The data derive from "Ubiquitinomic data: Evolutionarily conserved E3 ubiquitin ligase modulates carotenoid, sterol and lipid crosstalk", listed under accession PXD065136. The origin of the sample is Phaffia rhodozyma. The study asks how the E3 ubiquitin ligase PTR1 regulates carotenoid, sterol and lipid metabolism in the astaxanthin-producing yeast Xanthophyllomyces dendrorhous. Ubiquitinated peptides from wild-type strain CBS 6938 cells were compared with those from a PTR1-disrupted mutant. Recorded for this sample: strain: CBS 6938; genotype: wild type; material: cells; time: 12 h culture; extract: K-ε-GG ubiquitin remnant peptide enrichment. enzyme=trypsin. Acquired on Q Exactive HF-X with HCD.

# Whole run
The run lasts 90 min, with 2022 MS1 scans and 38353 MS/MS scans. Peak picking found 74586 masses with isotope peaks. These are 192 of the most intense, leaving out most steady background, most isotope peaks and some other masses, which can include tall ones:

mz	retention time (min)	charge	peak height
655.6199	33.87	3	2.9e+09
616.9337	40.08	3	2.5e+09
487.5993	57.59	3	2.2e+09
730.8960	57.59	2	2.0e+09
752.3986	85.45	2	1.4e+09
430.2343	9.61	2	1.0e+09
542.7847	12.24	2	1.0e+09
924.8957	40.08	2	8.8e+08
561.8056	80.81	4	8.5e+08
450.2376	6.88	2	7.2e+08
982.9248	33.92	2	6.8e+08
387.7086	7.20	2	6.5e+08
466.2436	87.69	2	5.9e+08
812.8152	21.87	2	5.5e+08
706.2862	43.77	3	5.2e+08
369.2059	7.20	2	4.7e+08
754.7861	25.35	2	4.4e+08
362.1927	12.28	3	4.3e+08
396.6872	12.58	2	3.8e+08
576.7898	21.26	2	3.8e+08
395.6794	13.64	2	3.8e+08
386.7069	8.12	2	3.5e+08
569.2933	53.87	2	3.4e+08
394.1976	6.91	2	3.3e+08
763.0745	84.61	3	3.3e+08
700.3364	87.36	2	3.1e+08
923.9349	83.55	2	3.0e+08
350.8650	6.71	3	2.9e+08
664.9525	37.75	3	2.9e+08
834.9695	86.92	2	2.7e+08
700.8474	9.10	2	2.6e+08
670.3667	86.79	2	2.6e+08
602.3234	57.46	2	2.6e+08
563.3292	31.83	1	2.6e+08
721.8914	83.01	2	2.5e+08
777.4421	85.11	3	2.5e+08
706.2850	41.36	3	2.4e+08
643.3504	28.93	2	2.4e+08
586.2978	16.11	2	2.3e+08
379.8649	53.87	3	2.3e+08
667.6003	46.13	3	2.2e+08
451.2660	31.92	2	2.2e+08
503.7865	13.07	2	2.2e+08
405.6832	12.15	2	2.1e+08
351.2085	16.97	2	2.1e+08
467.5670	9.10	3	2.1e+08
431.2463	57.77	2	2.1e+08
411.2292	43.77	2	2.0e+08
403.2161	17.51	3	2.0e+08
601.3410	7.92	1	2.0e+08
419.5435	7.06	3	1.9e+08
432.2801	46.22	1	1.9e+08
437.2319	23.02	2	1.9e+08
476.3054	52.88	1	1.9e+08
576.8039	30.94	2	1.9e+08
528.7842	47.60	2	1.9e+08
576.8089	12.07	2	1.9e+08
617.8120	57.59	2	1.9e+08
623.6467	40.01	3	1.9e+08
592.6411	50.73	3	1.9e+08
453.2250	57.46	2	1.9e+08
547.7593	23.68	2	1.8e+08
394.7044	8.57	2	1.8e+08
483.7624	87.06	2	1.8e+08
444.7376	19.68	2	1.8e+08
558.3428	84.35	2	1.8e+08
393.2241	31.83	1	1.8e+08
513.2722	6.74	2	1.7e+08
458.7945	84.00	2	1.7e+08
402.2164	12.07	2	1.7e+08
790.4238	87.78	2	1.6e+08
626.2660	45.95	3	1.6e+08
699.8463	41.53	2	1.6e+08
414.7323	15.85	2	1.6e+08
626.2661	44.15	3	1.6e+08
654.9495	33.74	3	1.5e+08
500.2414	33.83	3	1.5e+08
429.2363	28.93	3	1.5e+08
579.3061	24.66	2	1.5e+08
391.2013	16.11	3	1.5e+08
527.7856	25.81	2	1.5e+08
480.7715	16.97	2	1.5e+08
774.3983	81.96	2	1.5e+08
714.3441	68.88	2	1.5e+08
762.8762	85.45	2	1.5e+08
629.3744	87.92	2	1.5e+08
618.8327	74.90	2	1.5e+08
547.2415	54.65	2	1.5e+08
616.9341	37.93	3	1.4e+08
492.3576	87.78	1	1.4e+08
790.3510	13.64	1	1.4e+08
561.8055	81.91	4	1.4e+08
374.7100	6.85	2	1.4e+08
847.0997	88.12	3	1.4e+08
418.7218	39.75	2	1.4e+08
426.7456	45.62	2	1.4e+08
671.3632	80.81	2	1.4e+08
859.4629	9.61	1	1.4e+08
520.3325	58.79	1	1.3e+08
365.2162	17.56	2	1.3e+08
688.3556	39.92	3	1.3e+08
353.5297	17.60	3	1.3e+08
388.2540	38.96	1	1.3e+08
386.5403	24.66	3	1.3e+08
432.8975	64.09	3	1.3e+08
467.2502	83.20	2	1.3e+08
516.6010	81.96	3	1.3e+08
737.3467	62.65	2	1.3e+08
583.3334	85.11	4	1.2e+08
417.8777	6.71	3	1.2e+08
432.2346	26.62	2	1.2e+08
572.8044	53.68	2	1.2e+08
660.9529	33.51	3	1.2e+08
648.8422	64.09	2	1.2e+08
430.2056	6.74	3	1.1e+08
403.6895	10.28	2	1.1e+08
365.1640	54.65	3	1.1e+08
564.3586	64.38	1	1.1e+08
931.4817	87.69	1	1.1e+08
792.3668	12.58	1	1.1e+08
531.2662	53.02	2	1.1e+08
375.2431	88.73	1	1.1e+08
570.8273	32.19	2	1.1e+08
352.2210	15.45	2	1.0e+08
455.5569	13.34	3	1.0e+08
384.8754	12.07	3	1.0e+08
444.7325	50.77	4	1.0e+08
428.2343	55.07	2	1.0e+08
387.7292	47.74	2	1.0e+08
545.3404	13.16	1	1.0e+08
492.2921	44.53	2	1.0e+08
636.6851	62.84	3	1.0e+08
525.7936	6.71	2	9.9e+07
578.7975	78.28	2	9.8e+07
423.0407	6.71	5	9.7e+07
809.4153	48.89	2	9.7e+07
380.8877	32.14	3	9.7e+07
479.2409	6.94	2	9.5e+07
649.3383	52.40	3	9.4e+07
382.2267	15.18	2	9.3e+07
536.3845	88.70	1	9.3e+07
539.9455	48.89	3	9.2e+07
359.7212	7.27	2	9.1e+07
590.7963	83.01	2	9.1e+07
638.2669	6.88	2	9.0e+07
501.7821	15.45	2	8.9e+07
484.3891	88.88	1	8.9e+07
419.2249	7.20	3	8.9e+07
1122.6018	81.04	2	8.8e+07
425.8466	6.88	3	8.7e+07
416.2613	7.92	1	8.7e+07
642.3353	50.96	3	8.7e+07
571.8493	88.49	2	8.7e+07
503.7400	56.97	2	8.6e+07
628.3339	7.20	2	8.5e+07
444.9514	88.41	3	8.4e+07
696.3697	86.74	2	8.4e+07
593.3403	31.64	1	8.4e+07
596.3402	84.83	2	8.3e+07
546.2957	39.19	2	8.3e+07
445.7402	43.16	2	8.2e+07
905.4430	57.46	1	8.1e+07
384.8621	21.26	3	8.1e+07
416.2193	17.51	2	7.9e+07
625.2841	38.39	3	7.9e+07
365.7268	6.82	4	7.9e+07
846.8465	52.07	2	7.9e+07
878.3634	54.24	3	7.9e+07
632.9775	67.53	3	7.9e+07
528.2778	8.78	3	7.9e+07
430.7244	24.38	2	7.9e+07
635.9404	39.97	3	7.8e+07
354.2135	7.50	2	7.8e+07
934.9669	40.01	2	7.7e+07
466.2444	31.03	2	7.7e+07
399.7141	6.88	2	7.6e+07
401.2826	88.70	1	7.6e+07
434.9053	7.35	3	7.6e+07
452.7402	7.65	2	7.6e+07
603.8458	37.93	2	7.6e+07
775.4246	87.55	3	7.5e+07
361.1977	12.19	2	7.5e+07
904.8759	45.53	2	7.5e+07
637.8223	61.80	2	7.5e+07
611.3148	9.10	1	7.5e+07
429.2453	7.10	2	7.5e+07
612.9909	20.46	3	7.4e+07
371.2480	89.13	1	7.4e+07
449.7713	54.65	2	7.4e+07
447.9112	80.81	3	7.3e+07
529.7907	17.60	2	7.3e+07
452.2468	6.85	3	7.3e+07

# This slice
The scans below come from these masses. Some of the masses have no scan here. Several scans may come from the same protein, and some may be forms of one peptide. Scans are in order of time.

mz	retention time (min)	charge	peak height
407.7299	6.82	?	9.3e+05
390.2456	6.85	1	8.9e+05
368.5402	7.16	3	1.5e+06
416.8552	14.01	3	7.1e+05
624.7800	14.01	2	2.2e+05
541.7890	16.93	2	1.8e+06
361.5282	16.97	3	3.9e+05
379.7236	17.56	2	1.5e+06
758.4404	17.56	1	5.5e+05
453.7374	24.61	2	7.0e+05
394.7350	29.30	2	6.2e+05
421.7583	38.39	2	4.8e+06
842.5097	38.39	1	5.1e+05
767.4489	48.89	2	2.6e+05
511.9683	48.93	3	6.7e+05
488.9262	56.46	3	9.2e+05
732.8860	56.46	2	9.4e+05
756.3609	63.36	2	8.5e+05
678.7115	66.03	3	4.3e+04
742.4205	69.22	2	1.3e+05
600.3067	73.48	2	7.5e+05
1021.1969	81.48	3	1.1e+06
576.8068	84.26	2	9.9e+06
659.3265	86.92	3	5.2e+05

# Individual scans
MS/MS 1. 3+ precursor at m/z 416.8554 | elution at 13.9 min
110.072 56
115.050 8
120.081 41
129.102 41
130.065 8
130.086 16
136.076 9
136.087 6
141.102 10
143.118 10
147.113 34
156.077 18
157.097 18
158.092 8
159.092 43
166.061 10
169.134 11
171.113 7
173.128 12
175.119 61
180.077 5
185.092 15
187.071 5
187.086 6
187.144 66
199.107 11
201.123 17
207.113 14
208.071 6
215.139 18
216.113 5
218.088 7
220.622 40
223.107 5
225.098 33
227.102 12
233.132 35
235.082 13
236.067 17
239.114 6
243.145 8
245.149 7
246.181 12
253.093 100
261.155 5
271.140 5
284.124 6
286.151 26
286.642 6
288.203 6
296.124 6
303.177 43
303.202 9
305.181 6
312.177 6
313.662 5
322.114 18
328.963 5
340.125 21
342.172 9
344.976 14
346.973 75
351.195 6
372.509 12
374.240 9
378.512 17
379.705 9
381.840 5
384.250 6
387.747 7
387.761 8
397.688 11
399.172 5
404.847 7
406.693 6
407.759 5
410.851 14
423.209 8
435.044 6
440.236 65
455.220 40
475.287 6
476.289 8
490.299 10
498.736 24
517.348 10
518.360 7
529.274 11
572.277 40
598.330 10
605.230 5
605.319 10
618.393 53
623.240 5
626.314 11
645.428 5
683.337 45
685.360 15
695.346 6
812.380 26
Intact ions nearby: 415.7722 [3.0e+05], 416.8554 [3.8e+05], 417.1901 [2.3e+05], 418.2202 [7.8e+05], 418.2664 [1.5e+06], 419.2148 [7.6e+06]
Matched peaks: {"imm(H)": 110.07, "internal SP-CO": 157.10, "y1-NH3": 158.09, "imm(W)": 159.09, "y1": 175.12, "internal SP": 185.09, "internal EG": 187.07, "internal PE-CO": 199.11, "y3^2": 220.62, "a2": 225.10, "internal PE": 227.10, "b2-H2O": 235.08, "b2": 253.09, "internal PEG": 284.12, "y2-NH3": 286.15, "y2": 303.18, "y4^2": 313.66, "b3-H2O": 322.11, "b3": 340.13, "y5^2": 342.17, "y9^3": 378.51, "y6-H2O^2": 397.69, "y6^2": 406.69, "precursor-H2O^3": 410.85, "y3-NH3": 423.21, "y3": 440.24, "y7^2": 455.22, "y8^2": 498.74, "b6-H2O": 605.23, "b6": 623.24, "y4": 626.31, "y5": 683.34, "y6": 812.38}
Likeliest peptide: DHSPEGWHQR
Est. probability: 0.99
From: Importin-95 (A0A0F7SRJ2, Phaffia rhodozyma)

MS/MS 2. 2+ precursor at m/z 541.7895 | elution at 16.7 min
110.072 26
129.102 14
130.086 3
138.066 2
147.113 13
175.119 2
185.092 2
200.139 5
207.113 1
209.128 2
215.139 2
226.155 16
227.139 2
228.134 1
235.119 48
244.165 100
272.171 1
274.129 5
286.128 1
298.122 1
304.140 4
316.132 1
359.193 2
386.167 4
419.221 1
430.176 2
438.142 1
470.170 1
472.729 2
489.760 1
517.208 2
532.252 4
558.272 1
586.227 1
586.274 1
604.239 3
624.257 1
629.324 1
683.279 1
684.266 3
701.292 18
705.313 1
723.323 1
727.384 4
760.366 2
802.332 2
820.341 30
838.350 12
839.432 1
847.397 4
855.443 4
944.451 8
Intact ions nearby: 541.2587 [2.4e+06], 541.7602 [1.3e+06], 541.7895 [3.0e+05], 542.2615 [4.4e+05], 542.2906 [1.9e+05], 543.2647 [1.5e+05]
Matched peaks: {"imm(H)": 110.07, "y1": 175.12, "a2": 200.14, "b2": 228.13, "y7-H2O^2": 419.22, "y6": 727.38, "y7": 855.44}
Likeliest peptide: NLQSQSLHR
Est. probability: 0.90
From: Importin-95 (A0A0F7SRJ2, Phaffia rhodozyma)
Probably mixed in: HPSMNGVDPK (2+), giving y1 147.11, b2 235.12, y2 244.17, y3 359.19, b6 624.26, y6 629.32, b7 723.32, y7 760.37, b8 838.35, y8 847.40, y9 944.45

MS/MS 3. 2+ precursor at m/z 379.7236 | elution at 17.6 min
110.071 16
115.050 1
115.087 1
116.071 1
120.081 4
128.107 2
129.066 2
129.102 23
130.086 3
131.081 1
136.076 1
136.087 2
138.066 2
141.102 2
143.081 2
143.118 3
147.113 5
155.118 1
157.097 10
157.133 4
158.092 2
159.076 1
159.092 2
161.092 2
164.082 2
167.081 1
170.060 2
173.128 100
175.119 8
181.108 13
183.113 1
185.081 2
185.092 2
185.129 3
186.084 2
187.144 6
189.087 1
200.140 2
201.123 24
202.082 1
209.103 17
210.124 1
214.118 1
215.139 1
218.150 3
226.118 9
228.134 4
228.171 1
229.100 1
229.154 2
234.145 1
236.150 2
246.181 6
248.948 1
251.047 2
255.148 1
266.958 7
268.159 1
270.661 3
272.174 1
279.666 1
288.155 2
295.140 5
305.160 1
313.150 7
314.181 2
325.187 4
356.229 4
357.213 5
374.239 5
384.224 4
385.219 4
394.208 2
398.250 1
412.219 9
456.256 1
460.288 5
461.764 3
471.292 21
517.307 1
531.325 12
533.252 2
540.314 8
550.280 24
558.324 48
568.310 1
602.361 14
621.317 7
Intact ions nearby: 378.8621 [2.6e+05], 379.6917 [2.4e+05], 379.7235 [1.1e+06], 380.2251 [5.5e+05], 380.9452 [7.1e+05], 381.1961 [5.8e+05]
Matched peaks: {"y1-H2O": 129.10, "y1-NH3": 130.09, "y1": 147.11, "internal SP-CO": 157.10, "internal SP-H2O": 167.08, "a2": 173.13, "b2-H2O": 183.11, "internal SP": 185.09, "internal QV-CO": 200.14, "b2": 201.12, "internal PQ": 226.12, "internal QV": 228.13, "y2-H2O": 228.17, "y2-NH3": 229.15, "y4^2": 236.15, "y2": 246.18, "y5-H2O^2": 270.66, "y5^2": 279.67, "b3": 288.16, "internal SPQ-H2O": 295.14, "internal SPQ": 313.15, "internal PQV": 325.19, "y3-H2O": 356.23, "y3-NH3": 357.21, "y3": 374.24, "internal SPQV": 412.22, "y4": 471.29, "y5-H2O": 540.31, "y5": 558.32}
Likeliest peptide: SLSPQVK
Est. probability: 0.95
From: Importin-95 (A0A0F7SRJ2, Phaffia rhodozyma)

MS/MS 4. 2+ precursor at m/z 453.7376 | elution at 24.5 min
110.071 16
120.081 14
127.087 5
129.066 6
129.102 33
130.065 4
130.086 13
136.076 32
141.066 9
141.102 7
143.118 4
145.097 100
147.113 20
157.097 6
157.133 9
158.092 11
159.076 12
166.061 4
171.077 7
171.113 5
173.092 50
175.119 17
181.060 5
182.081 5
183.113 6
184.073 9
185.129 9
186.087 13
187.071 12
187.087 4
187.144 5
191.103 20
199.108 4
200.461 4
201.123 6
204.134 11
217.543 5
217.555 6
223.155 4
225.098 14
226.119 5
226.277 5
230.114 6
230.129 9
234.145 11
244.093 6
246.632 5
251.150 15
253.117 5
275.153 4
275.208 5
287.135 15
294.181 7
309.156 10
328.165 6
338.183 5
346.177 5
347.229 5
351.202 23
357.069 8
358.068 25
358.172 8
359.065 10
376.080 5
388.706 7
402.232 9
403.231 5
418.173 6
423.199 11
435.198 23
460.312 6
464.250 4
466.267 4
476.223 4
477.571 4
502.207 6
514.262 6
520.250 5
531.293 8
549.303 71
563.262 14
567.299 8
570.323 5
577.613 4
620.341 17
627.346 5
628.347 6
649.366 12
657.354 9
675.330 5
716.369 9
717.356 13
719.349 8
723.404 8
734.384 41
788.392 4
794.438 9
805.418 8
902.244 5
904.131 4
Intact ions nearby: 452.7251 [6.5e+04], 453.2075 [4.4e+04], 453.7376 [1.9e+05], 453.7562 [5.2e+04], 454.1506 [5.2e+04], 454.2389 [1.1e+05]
Matched peaks: {"imm(F)": 120.08, "y1-H2O": 129.10, "y1-NH3": 130.09, "a2": 145.10, "y1": 147.11, "b2": 173.09, "y2": 204.13, "y5^2": 275.15, "b3": 287.14, "internal PTF-H2O": 328.17, "internal PTF": 346.18, "y3": 351.20, "b4": 358.17, "y5-H2O": 531.29, "y5": 549.30, "y6": 620.34, "y7-H2O": 716.37, "y7-NH3": 717.36, "y7": 734.38, "y8-NH3": 788.39, "y8": 805.42}
Likeliest peptide: TANAPTFGK
Est. probability: 0.99
From: FOG: PPR repeat (A0A0F7SXK4, Phaffia rhodozyma)

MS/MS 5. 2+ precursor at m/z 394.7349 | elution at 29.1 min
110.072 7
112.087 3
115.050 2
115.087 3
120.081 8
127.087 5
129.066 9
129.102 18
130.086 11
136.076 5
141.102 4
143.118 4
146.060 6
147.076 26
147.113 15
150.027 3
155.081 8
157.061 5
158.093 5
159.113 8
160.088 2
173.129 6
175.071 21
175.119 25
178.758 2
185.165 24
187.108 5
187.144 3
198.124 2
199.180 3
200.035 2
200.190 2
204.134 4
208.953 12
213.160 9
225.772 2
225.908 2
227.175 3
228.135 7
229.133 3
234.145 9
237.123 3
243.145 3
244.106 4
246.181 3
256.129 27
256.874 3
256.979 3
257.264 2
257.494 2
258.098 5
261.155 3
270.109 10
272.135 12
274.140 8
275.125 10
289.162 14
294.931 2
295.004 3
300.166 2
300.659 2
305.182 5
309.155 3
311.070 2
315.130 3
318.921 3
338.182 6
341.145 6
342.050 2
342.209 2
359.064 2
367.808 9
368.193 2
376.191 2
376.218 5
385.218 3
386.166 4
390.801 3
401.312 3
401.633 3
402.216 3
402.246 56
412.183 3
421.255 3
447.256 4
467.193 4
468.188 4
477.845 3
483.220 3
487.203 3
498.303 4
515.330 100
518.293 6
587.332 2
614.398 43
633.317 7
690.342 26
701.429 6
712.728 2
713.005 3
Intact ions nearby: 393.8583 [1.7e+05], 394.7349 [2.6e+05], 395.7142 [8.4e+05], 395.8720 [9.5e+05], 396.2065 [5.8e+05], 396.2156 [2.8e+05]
Matched peaks: {"imm(R-NH3)": 112.09, "a2": 147.08, "b2-H2O": 157.06, "y1-NH3": 158.09, "internal SV-CO": 159.11, "b2": 175.07, "y1": 175.12, "internal VL-CO": 185.17, "internal SV": 187.11, "internal LL-CO": 199.18, "internal VL": 213.16, "internal LL": 227.18, "internal LN": 228.14, "b3-H2O": 256.13, "y2-NH3": 272.14, "b3": 274.14, "y2": 289.16, "y6-H2O^2": 342.21, "y3-NH3": 385.22, "y3": 402.25, "y4-NH3": 498.30, "y4": 515.33, "y5": 614.40, "y6": 701.43}
Likeliest peptide: SSVLLNR
Est. probability: 0.95
From: Signal recognition particle, subunit Srp9 (A0A0F7SJB6, Phaffia rhodozyma)

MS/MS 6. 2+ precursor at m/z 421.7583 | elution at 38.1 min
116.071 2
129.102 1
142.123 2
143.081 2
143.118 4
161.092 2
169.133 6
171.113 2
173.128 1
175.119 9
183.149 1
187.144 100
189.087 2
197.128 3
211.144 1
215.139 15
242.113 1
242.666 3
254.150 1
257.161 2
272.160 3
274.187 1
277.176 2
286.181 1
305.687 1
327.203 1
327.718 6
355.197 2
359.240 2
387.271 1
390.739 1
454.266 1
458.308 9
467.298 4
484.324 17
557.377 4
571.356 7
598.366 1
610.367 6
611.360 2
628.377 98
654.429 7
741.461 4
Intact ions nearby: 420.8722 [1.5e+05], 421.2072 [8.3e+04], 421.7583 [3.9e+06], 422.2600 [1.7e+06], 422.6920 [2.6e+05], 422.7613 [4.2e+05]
Matched peaks: {"internal LG-CO": 143.12, "internal LG": 171.11, "y1": 175.12, "internal PI-CO": 183.15, "a2": 187.14, "b2-H2O": 197.13, "internal PI": 211.14, "b2": 215.14, "internal GSP": 242.11, "y4^2": 242.67, "b3-H2O": 254.15, "y2-NH3": 257.16, "b3": 272.16, "y2": 274.19, "y5-H2O^2": 277.18, "y5^2": 286.18, "y6-H2O^2": 305.69, "internal LGSP": 355.20, "y3": 387.27, "y4-NH3": 467.30, "y4": 484.32, "y5": 571.36, "y6-H2O": 610.37, "y6": 628.38, "y7": 741.46}
Likeliest peptide: TLGSPIVR
Est. probability: 0.99
From: Importin-95 (A0A0F7SRJ2, Phaffia rhodozyma)

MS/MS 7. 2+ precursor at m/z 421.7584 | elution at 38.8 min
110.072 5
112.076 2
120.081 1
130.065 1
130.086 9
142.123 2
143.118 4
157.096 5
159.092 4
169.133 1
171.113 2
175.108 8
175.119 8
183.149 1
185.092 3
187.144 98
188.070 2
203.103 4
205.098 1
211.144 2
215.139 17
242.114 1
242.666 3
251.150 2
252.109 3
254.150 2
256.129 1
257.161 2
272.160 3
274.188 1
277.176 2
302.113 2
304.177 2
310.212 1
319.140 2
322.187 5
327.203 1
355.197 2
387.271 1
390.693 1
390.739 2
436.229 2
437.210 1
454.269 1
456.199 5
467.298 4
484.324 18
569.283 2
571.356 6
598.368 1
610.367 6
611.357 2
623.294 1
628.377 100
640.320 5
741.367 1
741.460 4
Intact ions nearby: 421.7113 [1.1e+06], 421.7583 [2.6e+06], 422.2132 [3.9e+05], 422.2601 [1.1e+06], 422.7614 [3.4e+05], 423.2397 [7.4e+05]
Same precursor as scan 6. Recurring here: scan 6's y1, y2, y3, y4, y4^2, y5, y6 and y7.
Matched peaks: {"internal LG-CO": 143.12, "internal SP-CO": 157.10, "internal LG": 171.11, "y1": 175.12, "internal PI-CO": 183.15, "internal SP": 185.09, "a2": 187.14, "internal PI": 211.14, "b2": 215.14, "internal GSP": 242.11, "y4^2": 242.67, "b3-H2O": 254.15, "y2-NH3": 257.16, "b3": 272.16, "y2": 274.19, "y5-H2O^2": 277.18, "internal PIV": 310.21, "internal LGSP": 355.20, "y3": 387.27, "y4-NH3": 467.30, "y4": 484.32, "y5": 571.36, "y6-H2O": 610.37, "y6-NH3": 611.36, "y6": 628.38, "y7": 741.46}
Likeliest peptide: TLGSPIVR
Est. probability: 0.99
From: Importin-95 (A0A0F7SRJ2, Phaffia rhodozyma)

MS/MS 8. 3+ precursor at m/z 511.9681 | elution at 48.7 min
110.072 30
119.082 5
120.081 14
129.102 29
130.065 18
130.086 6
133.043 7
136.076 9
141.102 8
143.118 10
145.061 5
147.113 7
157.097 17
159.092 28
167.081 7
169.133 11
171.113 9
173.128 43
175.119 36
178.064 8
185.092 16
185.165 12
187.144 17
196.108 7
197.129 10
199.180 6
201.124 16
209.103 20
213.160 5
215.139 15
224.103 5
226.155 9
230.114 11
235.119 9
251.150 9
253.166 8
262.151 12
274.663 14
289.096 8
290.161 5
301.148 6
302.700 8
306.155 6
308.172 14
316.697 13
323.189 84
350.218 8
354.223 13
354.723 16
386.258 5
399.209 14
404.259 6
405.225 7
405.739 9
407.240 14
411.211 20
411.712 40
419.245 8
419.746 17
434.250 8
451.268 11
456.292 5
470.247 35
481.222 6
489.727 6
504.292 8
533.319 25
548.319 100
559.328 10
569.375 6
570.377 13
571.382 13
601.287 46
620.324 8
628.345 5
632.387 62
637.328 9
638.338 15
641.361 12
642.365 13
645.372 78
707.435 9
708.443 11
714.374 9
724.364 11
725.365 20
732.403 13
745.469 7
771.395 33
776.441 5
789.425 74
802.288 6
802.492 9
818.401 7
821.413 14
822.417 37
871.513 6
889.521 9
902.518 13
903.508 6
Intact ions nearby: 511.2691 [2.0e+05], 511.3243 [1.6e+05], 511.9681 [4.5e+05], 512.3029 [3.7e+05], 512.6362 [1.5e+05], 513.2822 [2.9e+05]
Matched peaks: {"imm(H)": 110.07, "imm(Y)": 136.08, "y1": 175.12, "b2": 226.16, "y4^2": 274.66, "internal PHA": 306.16, "internal HAV": 308.17, "b6^2": 316.70, "y5^2": 323.19, "internal PHAV": 405.23, "internal HAVV": 407.24, "b4": 434.25, "y3": 451.27, "internal PHAVV": 504.29, "b5": 533.32, "y4": 548.32, "y5-NH3": 628.35, "b6": 632.39, "y5": 645.37, "y6": 732.40, "b7": 745.47, "y7": 789.43, "b8": 802.49, "b9-H2O": 871.51, "b9": 889.52}
Likeliest peptide: KPHAVVIGSPPLYR
Est. probability: 0.99
From: Nad binding dehydrogenase (A0A0F7SR85, Phaffia rhodozyma)

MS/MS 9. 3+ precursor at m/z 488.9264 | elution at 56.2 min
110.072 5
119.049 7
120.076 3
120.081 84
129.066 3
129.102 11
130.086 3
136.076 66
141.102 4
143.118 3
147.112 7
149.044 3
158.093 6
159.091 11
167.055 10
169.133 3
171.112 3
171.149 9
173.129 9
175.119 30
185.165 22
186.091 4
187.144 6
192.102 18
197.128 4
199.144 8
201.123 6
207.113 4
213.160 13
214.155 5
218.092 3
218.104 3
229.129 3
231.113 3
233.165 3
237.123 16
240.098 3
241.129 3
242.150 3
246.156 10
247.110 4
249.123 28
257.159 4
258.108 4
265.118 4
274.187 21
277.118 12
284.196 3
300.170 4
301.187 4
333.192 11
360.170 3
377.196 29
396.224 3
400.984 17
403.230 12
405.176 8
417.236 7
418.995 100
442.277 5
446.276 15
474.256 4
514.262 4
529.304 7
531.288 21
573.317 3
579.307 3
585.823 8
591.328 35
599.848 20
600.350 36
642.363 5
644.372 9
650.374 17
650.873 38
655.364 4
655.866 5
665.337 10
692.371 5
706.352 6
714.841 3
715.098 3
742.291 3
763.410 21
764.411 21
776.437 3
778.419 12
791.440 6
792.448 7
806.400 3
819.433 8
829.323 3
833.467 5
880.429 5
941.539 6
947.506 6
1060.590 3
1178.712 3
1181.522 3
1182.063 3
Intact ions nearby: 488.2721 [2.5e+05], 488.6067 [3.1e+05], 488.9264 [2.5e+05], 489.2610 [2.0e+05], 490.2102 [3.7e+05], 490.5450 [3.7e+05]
Matched peaks: {"imm(F)": 120.08, "y1-NH3": 158.09, "y1": 175.12, "y2-NH3": 229.13, "y2": 246.16, "a2": 249.12, "b2": 277.12, "y3-NH3": 360.17, "y3": 377.20, "b3": 405.18, "y6^2": 417.24, "y7^2": 474.26, "y5-H2O": 573.32, "y9-H2O^2": 585.82, "y5": 591.33, "y6": 833.47, "y7": 947.51, "y8": 1060.59}
Likeliest peptide: FEQLNK(gg)TLMAR
Est. probability: 0.99
From: Signal recognition particle, subunit Srp9 (A0A0F7SJB6, Phaffia rhodozyma)
Probably mixed in: YTTRPSLLQEVR (3+), giving b2 265.12, y2 274.19, y3 403.23, y4 531.29, y5 644.37, b6 706.35, b7 819.43, y8 941.54

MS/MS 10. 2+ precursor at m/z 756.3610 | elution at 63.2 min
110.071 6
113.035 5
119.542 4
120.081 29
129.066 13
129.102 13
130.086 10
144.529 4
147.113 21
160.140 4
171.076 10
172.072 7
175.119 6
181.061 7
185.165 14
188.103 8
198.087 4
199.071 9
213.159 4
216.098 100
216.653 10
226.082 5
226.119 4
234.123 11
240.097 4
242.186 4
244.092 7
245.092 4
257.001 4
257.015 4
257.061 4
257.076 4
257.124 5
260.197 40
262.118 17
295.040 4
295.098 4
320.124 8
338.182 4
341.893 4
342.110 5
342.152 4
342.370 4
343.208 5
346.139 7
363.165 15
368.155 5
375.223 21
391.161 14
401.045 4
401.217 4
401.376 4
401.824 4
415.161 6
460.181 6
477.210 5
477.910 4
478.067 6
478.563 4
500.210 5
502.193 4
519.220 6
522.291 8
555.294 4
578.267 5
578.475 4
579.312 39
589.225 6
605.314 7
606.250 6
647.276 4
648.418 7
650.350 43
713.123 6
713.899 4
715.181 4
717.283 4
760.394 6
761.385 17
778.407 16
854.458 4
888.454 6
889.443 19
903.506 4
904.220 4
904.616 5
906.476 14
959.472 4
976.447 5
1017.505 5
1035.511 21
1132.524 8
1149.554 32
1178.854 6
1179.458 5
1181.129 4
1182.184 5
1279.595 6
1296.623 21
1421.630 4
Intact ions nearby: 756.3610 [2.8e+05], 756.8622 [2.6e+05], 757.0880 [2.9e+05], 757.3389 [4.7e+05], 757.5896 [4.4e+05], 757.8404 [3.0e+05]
Matched peaks: {"imm(F)": 120.08, "internal AG": 129.07, "y1-H2O": 129.10, "y1-NH3": 130.09, "y1": 147.11, "a2": 188.10, "b2-H2O": 198.09, "b2-NH3": 199.07, "b2": 216.10, "internal NE-H2O": 226.08, "internal NF-CO": 234.12, "y2-H2O": 242.19, "internal NE": 244.09, "internal QQ": 257.12, "y2": 260.20, "internal NF": 262.12, "internal GFD": 320.12, "b3-NH3": 346.14, "b3": 363.17, "y3": 375.22, "internal FNE": 391.16, "b4-NH3": 460.18, "b4": 477.21, "internal NEQQ": 500.21, "internal FNEQ": 519.22, "y4": 522.29, "y5": 579.31, "b5-NH3": 589.23, "b5": 606.25, "y6": 650.35, "b6-NH3": 717.28, "y7-H2O": 760.39, "y7-NH3": 761.39, "y7": 778.41, "y8-H2O": 888.45, "y8-NH3": 889.44, "y8": 906.48, "y9-H2O": 1017.51, "y9": 1035.51, "y10-NH3": 1132.52, "y10": 1149.55, "y11-NH3": 1279.60, "y11": 1296.62}
Likeliest peptide: TNFNEQQAGFDLK
Est. probability: 0.99
From: Predicted membrane protein (A0A0F7SJ10, Phaffia rhodozyma)

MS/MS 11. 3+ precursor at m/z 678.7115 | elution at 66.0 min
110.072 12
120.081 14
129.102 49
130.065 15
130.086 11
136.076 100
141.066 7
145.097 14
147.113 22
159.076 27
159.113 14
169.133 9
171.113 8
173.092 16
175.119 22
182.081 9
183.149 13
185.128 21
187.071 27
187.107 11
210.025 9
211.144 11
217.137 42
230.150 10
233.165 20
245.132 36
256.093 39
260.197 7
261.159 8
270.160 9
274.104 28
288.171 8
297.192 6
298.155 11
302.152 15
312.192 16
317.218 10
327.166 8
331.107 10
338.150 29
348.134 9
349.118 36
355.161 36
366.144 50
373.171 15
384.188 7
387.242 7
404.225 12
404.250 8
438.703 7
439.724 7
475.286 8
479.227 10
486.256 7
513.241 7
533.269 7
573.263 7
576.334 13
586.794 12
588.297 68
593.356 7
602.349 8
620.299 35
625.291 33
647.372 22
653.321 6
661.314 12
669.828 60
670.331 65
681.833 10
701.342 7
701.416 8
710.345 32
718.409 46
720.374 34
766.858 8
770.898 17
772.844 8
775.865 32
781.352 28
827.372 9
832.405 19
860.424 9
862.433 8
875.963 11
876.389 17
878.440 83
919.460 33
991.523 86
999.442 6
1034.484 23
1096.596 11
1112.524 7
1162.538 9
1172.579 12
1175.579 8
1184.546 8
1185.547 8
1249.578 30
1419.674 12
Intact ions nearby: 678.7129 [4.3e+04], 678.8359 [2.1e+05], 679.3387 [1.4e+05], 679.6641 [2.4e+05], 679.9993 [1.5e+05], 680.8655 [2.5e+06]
Matched peaks: {"y1": 175.12, "b2": 185.13, "y9^2": 438.70, "y12^2": 586.79, "y15^2": 720.37, "y16^2": 770.90, "y18^2": 875.96, "y12": 1172.58}
Likeliest peptide: LAVPITPVAPAKPGSMNAGSR
Est. probability: 0.75
From: Predicted membrane protein (A0A0F7SJ10, Phaffia rhodozyma), if the peptide is right

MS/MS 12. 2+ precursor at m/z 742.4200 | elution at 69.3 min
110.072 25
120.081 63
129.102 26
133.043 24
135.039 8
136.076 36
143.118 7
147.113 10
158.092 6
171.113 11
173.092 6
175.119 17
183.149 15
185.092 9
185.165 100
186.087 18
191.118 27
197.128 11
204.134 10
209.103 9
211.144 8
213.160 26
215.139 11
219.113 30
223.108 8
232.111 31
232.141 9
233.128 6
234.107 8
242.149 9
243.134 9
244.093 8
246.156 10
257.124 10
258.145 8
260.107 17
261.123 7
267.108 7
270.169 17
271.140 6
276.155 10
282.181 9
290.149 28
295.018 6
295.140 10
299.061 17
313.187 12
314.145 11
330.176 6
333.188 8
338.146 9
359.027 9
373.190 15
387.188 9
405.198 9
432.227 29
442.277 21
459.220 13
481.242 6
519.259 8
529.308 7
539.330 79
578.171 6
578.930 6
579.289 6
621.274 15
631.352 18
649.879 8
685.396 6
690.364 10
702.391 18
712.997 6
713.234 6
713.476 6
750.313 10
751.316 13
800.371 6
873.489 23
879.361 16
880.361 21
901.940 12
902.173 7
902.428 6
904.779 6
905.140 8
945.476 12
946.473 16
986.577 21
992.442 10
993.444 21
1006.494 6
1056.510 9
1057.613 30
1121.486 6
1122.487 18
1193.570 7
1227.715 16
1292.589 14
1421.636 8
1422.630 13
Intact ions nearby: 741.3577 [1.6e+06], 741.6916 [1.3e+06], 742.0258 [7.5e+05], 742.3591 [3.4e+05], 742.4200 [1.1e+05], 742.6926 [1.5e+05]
Matched peaks: {"a2": 158.09, "y1": 175.12, "b2": 186.09, "y2": 246.16, "b3": 257.12, "b4": 314.15, "y3": 333.19, "b6-NH3": 481.24, "y9^2": 529.31, "y6": 631.35, "y12^2": 649.88, "y13^2": 685.40, "y7": 873.49, "y8": 986.58, "y9": 1057.61, "y11": 1227.72}
Likeliest peptide: NAAGLAIK(gg)NALSAR
Est. probability: 0.90
From: Importin-95 (A0A0F7SRJ2, Phaffia rhodozyma)

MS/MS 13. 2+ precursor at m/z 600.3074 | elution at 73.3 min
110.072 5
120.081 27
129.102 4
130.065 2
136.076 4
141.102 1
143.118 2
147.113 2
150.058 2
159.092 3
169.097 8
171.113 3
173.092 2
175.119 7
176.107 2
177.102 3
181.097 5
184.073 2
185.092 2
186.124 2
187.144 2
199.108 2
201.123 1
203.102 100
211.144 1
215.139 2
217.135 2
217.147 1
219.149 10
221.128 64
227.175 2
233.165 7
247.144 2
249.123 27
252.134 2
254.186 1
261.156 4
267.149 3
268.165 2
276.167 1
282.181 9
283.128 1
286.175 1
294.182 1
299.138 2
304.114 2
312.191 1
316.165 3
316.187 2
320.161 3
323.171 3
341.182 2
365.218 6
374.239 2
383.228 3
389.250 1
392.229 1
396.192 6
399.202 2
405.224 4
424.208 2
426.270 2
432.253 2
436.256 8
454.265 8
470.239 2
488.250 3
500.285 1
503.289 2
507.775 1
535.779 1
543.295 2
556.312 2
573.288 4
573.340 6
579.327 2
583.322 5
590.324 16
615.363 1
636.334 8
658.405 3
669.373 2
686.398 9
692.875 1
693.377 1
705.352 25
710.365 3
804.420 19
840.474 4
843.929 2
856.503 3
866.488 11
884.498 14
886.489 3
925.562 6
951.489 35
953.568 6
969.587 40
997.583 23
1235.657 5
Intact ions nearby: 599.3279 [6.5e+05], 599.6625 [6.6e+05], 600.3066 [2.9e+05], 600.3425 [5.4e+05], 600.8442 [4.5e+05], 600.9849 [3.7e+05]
Matched peaks: {"imm(F)": 120.08, "y1": 175.12, "a2": 221.13, "b2": 249.12, "y2": 276.17, "y3": 389.25, "b3": 396.19, "y4": 503.29, "y5": 590.32, "y6": 705.35, "y7": 804.42, "y8": 951.49}
Likeliest peptide: TFFVDSNLTR
Est. probability: 0.99
From: FOG: PPR repeat (A0A0F7SXK4, Phaffia rhodozyma)

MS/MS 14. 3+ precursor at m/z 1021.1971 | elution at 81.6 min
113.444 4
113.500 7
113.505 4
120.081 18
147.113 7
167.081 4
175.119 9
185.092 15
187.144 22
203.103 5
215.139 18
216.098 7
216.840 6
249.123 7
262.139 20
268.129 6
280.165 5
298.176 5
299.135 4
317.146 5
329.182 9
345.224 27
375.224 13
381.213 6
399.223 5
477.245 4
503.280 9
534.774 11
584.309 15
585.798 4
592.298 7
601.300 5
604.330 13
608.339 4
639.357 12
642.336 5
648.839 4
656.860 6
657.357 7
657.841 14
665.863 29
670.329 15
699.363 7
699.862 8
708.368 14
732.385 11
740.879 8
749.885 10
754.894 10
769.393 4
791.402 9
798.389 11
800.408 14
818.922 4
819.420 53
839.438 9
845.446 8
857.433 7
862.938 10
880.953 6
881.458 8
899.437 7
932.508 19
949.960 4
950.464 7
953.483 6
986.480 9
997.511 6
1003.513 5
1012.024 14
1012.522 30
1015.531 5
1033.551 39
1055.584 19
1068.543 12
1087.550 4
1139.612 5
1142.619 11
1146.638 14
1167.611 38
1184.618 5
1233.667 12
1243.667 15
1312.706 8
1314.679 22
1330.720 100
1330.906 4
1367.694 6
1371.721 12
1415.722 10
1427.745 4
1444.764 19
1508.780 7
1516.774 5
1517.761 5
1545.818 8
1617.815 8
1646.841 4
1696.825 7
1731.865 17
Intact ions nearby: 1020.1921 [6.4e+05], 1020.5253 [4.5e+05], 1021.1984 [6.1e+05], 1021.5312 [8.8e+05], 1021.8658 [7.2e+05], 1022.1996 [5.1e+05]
Matched peaks: {"imm(F)": 120.08, "y1": 147.11, "internal PS-H2O": 167.08, "internal PS": 185.09, "a2": 187.14, "internal TT": 203.10, "b2": 215.14, "internal TN": 216.10, "internal FT": 249.12, "y2": 262.14, "internal PSL-H2O": 280.17, "internal PSL": 298.18, "internal NPS": 299.14, "internal TTN": 317.15, "b3": 329.18, "y3": 375.22, "internal PSLT": 399.22, "y4": 503.28, "b11^2": 534.77, "b12^2": 584.31, "y5": 604.33, "b6": 639.36, "b13-H2O^2": 648.84, "y12-H2O^2": 656.86, "y12-NH3^2": 657.36, "b13^2": 657.84, "y12^2": 665.86, "b14-H2O^2": 699.36, "b14-H2O^2 iso1": 699.86, "b14^2": 708.37, "y6": 732.39, "b15-H2O^2": 749.89, "b16-H2O^2": 800.41, "y7": 819.42, "b17-H2O^2": 857.43, "y8": 932.51, "b19-NH3^2": 949.96, "b19-NH3^2 iso1": 950.46, "b10": 997.51, "precursor-NH3^3": 1015.53, "y9": 1033.55, "b11": 1068.54, "a12": 1139.61, "y10": 1146.64, "b12": 1167.61, "y11": 1233.67, "y12-H2O": 1312.71, "b13": 1314.68, "y12": 1330.72, "b14": 1415.72, "y13-NH3": 1427.75, "y13": 1444.76, "b15": 1516.77, "y14": 1545.82, "b16": 1617.82, "b17": 1731.87}
Likeliest peptide: TLNPGRPSSSAVFTTTNPSLTLSQTQIDK
Est. probability: 0.99
From: Predicted membrane protein (A0A0F7SJ10, Phaffia rhodozyma)
Probably mixed in: FGLSGAHQTSPIGQLSDGLR (2+), giving y1 175.12, y3 345.22, b7 670.33, b8 798.39, y8 845.45, b9 899.44, y10 1055.58, y11 1142.62, y12 1243.67, y13 1371.72, y14 1508.78, b17 1696.83

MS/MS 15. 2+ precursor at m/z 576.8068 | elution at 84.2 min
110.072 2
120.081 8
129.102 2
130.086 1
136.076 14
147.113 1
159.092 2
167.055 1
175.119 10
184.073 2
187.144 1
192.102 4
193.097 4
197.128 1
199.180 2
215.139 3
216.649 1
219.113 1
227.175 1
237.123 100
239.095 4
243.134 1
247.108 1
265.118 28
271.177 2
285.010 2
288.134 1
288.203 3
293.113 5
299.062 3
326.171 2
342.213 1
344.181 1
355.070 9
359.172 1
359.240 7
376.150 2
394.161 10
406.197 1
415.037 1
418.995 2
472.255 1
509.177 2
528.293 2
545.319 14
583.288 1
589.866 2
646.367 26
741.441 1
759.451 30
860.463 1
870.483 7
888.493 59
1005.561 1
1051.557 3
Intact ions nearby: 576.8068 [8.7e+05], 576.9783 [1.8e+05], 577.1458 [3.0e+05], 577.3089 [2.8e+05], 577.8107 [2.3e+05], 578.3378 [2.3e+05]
Matched peaks: {"imm(Y)": 136.08, "imm(W)": 159.09, "y1": 175.12, "internal LT-CO": 187.14, "internal LT-H2O": 197.13, "internal LT": 215.14, "a2": 237.12, "internal EL": 243.13, "b2-H2O": 247.11, "b2": 265.12, "y2-NH3": 271.18, "internal TW": 288.13, "y2": 288.20, "internal YE": 293.11, "internal ELT-H2O": 326.17, "y3-NH3": 342.21, "internal ELT": 344.18, "internal TWA": 359.17, "y3": 359.24, "b3-H2O": 376.15, "b3": 394.16, "internal YEL": 406.20, "internal LTWA": 472.26, "y4-NH3": 528.29, "y4": 545.32, "y5": 646.37, "y6-H2O": 741.44, "y6": 759.45, "y7-H2O": 870.48, "y7": 888.49, "y8": 1051.56}
Likeliest peptide: TYELTWAIR
Est. probability: 0.99
From: Nad binding dehydrogenase (A0A0F7SR85, Phaffia rhodozyma)

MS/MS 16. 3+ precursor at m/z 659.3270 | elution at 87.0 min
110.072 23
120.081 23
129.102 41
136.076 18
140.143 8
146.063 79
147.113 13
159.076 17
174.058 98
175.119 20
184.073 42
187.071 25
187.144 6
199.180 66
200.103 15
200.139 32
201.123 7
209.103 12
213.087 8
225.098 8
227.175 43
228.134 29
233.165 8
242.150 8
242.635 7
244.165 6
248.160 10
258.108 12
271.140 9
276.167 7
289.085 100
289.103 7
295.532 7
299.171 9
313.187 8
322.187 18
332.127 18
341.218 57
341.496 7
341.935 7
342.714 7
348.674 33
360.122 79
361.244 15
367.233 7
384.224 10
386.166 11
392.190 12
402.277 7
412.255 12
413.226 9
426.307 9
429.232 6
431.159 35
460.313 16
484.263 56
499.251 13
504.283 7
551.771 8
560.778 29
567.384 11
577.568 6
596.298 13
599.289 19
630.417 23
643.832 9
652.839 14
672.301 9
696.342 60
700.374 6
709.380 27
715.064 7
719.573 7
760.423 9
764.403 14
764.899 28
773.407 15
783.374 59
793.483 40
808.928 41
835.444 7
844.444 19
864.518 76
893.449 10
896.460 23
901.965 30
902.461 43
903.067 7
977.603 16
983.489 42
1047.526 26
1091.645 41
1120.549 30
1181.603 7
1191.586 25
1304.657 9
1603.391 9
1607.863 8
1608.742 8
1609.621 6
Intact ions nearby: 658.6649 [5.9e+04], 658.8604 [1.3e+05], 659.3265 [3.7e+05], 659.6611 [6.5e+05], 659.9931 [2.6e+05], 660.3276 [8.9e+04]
Matched peaks: {"imm(H)": 110.07, "a1": 146.06, "internal DA-CO": 159.08, "b1": 174.06, "y1": 175.12, "internal DA": 187.07, "internal LL-CO": 199.18, "internal AQ": 200.10, "internal SL": 201.12, "internal AH": 209.10, "internal PD": 213.09, "internal HS": 225.10, "internal LL": 227.18, "internal QL": 242.15, "y4^2": 242.64, "internal DAA": 258.11, "internal AAQ": 271.14, "y2": 276.17, "b2": 289.09, "internal AQL": 313.19, "internal LAH": 322.19, "a3": 332.13, "y6^2": 348.67, "b3": 360.12, "internal AAQL": 384.22, "internal DAAQ": 386.17, "y7^2": 392.19, "y3": 413.23, "b4": 431.16, "y4": 484.26, "y10-H2O^2": 551.77, "y10^2": 560.78, "y11^2": 596.30, "y5": 599.29, "y12-H2O^2": 643.83, "y12^2": 652.84, "b6": 672.30, "y6": 696.34, "y13-H2O^2": 700.37, "y13^2": 709.38, "y14-H2O^2": 764.40, "y14-NH3^2": 764.90, "y14^2": 773.41, "y7": 783.37, "y15^2": 808.93, "y16-H2O^2": 835.44, "y16^2": 844.44, "y17-NH3^2": 893.45, "y8": 896.46, "y17^2": 901.97, "y17^2 iso1": 902.46, "y9": 983.49, "y10": 1120.55, "y11": 1191.59}
Likeliest peptide: (ac)-MDAAQLLAHSLSPDAHTR
Est. probability: 0.99
From: Importin-95 (A0A0F7SRJ2, Phaffia rhodozyma)

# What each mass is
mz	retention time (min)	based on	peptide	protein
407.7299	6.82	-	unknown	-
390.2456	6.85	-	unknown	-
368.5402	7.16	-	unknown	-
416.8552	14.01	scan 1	DHSPEGWHQR	Importin-95 (A0A0F7SRJ2)
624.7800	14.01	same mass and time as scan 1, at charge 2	DHSPEGWHQR	Importin-95 (A0A0F7SRJ2)
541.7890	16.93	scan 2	NLQSQSLHR	Importin-95 (A0A0F7SRJ2)
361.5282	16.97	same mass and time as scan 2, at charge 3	NLQSQSLHR	Importin-95 (A0A0F7SRJ2)
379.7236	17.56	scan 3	SLSPQVK	Importin-95 (A0A0F7SRJ2)
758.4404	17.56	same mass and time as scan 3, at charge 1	SLSPQVK	Importin-95 (A0A0F7SRJ2)
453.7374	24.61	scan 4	TANAPTFGK	FOG: PPR repeat (A0A0F7SXK4)
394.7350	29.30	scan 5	SSVLLNR	Signal recognition particle, subunit Srp9 (A0A0F7SJB6)
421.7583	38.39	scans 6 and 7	TLGSPIVR	Importin-95 (A0A0F7SRJ2)
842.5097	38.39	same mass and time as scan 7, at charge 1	TLGSPIVR	Importin-95 (A0A0F7SRJ2)
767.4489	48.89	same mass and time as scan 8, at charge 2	KPHAVVIGSPPLYR	Nad binding dehydrogenase (A0A0F7SR85)
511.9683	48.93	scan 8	KPHAVVIGSPPLYR	Nad binding dehydrogenase (A0A0F7SR85)
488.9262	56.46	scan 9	FEQLNK(gg)TLMAR	Signal recognition particle, subunit Srp9 (A0A0F7SJB6)
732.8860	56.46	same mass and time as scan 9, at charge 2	FEQLNK(gg)TLMAR	Signal recognition particle, subunit Srp9 (A0A0F7SJB6)
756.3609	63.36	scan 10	TNFNEQQAGFDLK	Predicted membrane protein (A0A0F7SJ10)
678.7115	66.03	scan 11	LAVPITPVAPAKPGSMNAGSR (uncertain)	Predicted membrane protein (A0A0F7SJ10), if the peptide is right
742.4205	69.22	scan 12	NAAGLAIK(gg)NALSAR	Importin-95 (A0A0F7SRJ2)
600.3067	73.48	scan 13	TFFVDSNLTR	FOG: PPR repeat (A0A0F7SXK4)
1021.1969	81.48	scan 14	TLNPGRPSSSAVFTTTNPSLTLSQTQIDK	Predicted membrane protein (A0A0F7SJ10)
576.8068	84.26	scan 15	TYELTWAIR	Nad binding dehydrogenase (A0A0F7SR85)
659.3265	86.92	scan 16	(ac)-MDAAQLLAHSLSPDAHTR	Importin-95 (A0A0F7SRJ2)

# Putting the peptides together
- Scans 1, 2, 3, 6, 7, 12 and 16: 6 peptides of Importin-95 (A0A0F7SRJ2, Phaffia rhodozyma). These scans cover residues 1-18, 55-68, 82-88, 98-105, 377-386 and 699-707 of its 869 residues.
- Scans 4 and 13: 2 peptides of FOG: PPR repeat (A0A0F7SXK4, Phaffia rhodozyma). These scans cover residues 1264-1273 and 1625-1633 of its 1818 residues.
- Scans 5 and 9: 2 peptides of Signal recognition particle, subunit Srp9 (A0A0F7SJB6, Phaffia rhodozyma). These scans cover residues 41-58 of its 130 residues.
- Scans 8 and 15: 2 peptides of Nad binding dehydrogenase (A0A0F7SR85, Phaffia rhodozyma). These scans cover residues 179-192 and 458-466 of its 491 residues.
- Scans 10 and 14: 2 peptides of Predicted membrane protein (A0A0F7SJ10, Phaffia rhodozyma). These scans cover residues 174-186 and 225-253 of its 282 residues. Scan 11 may belong here too.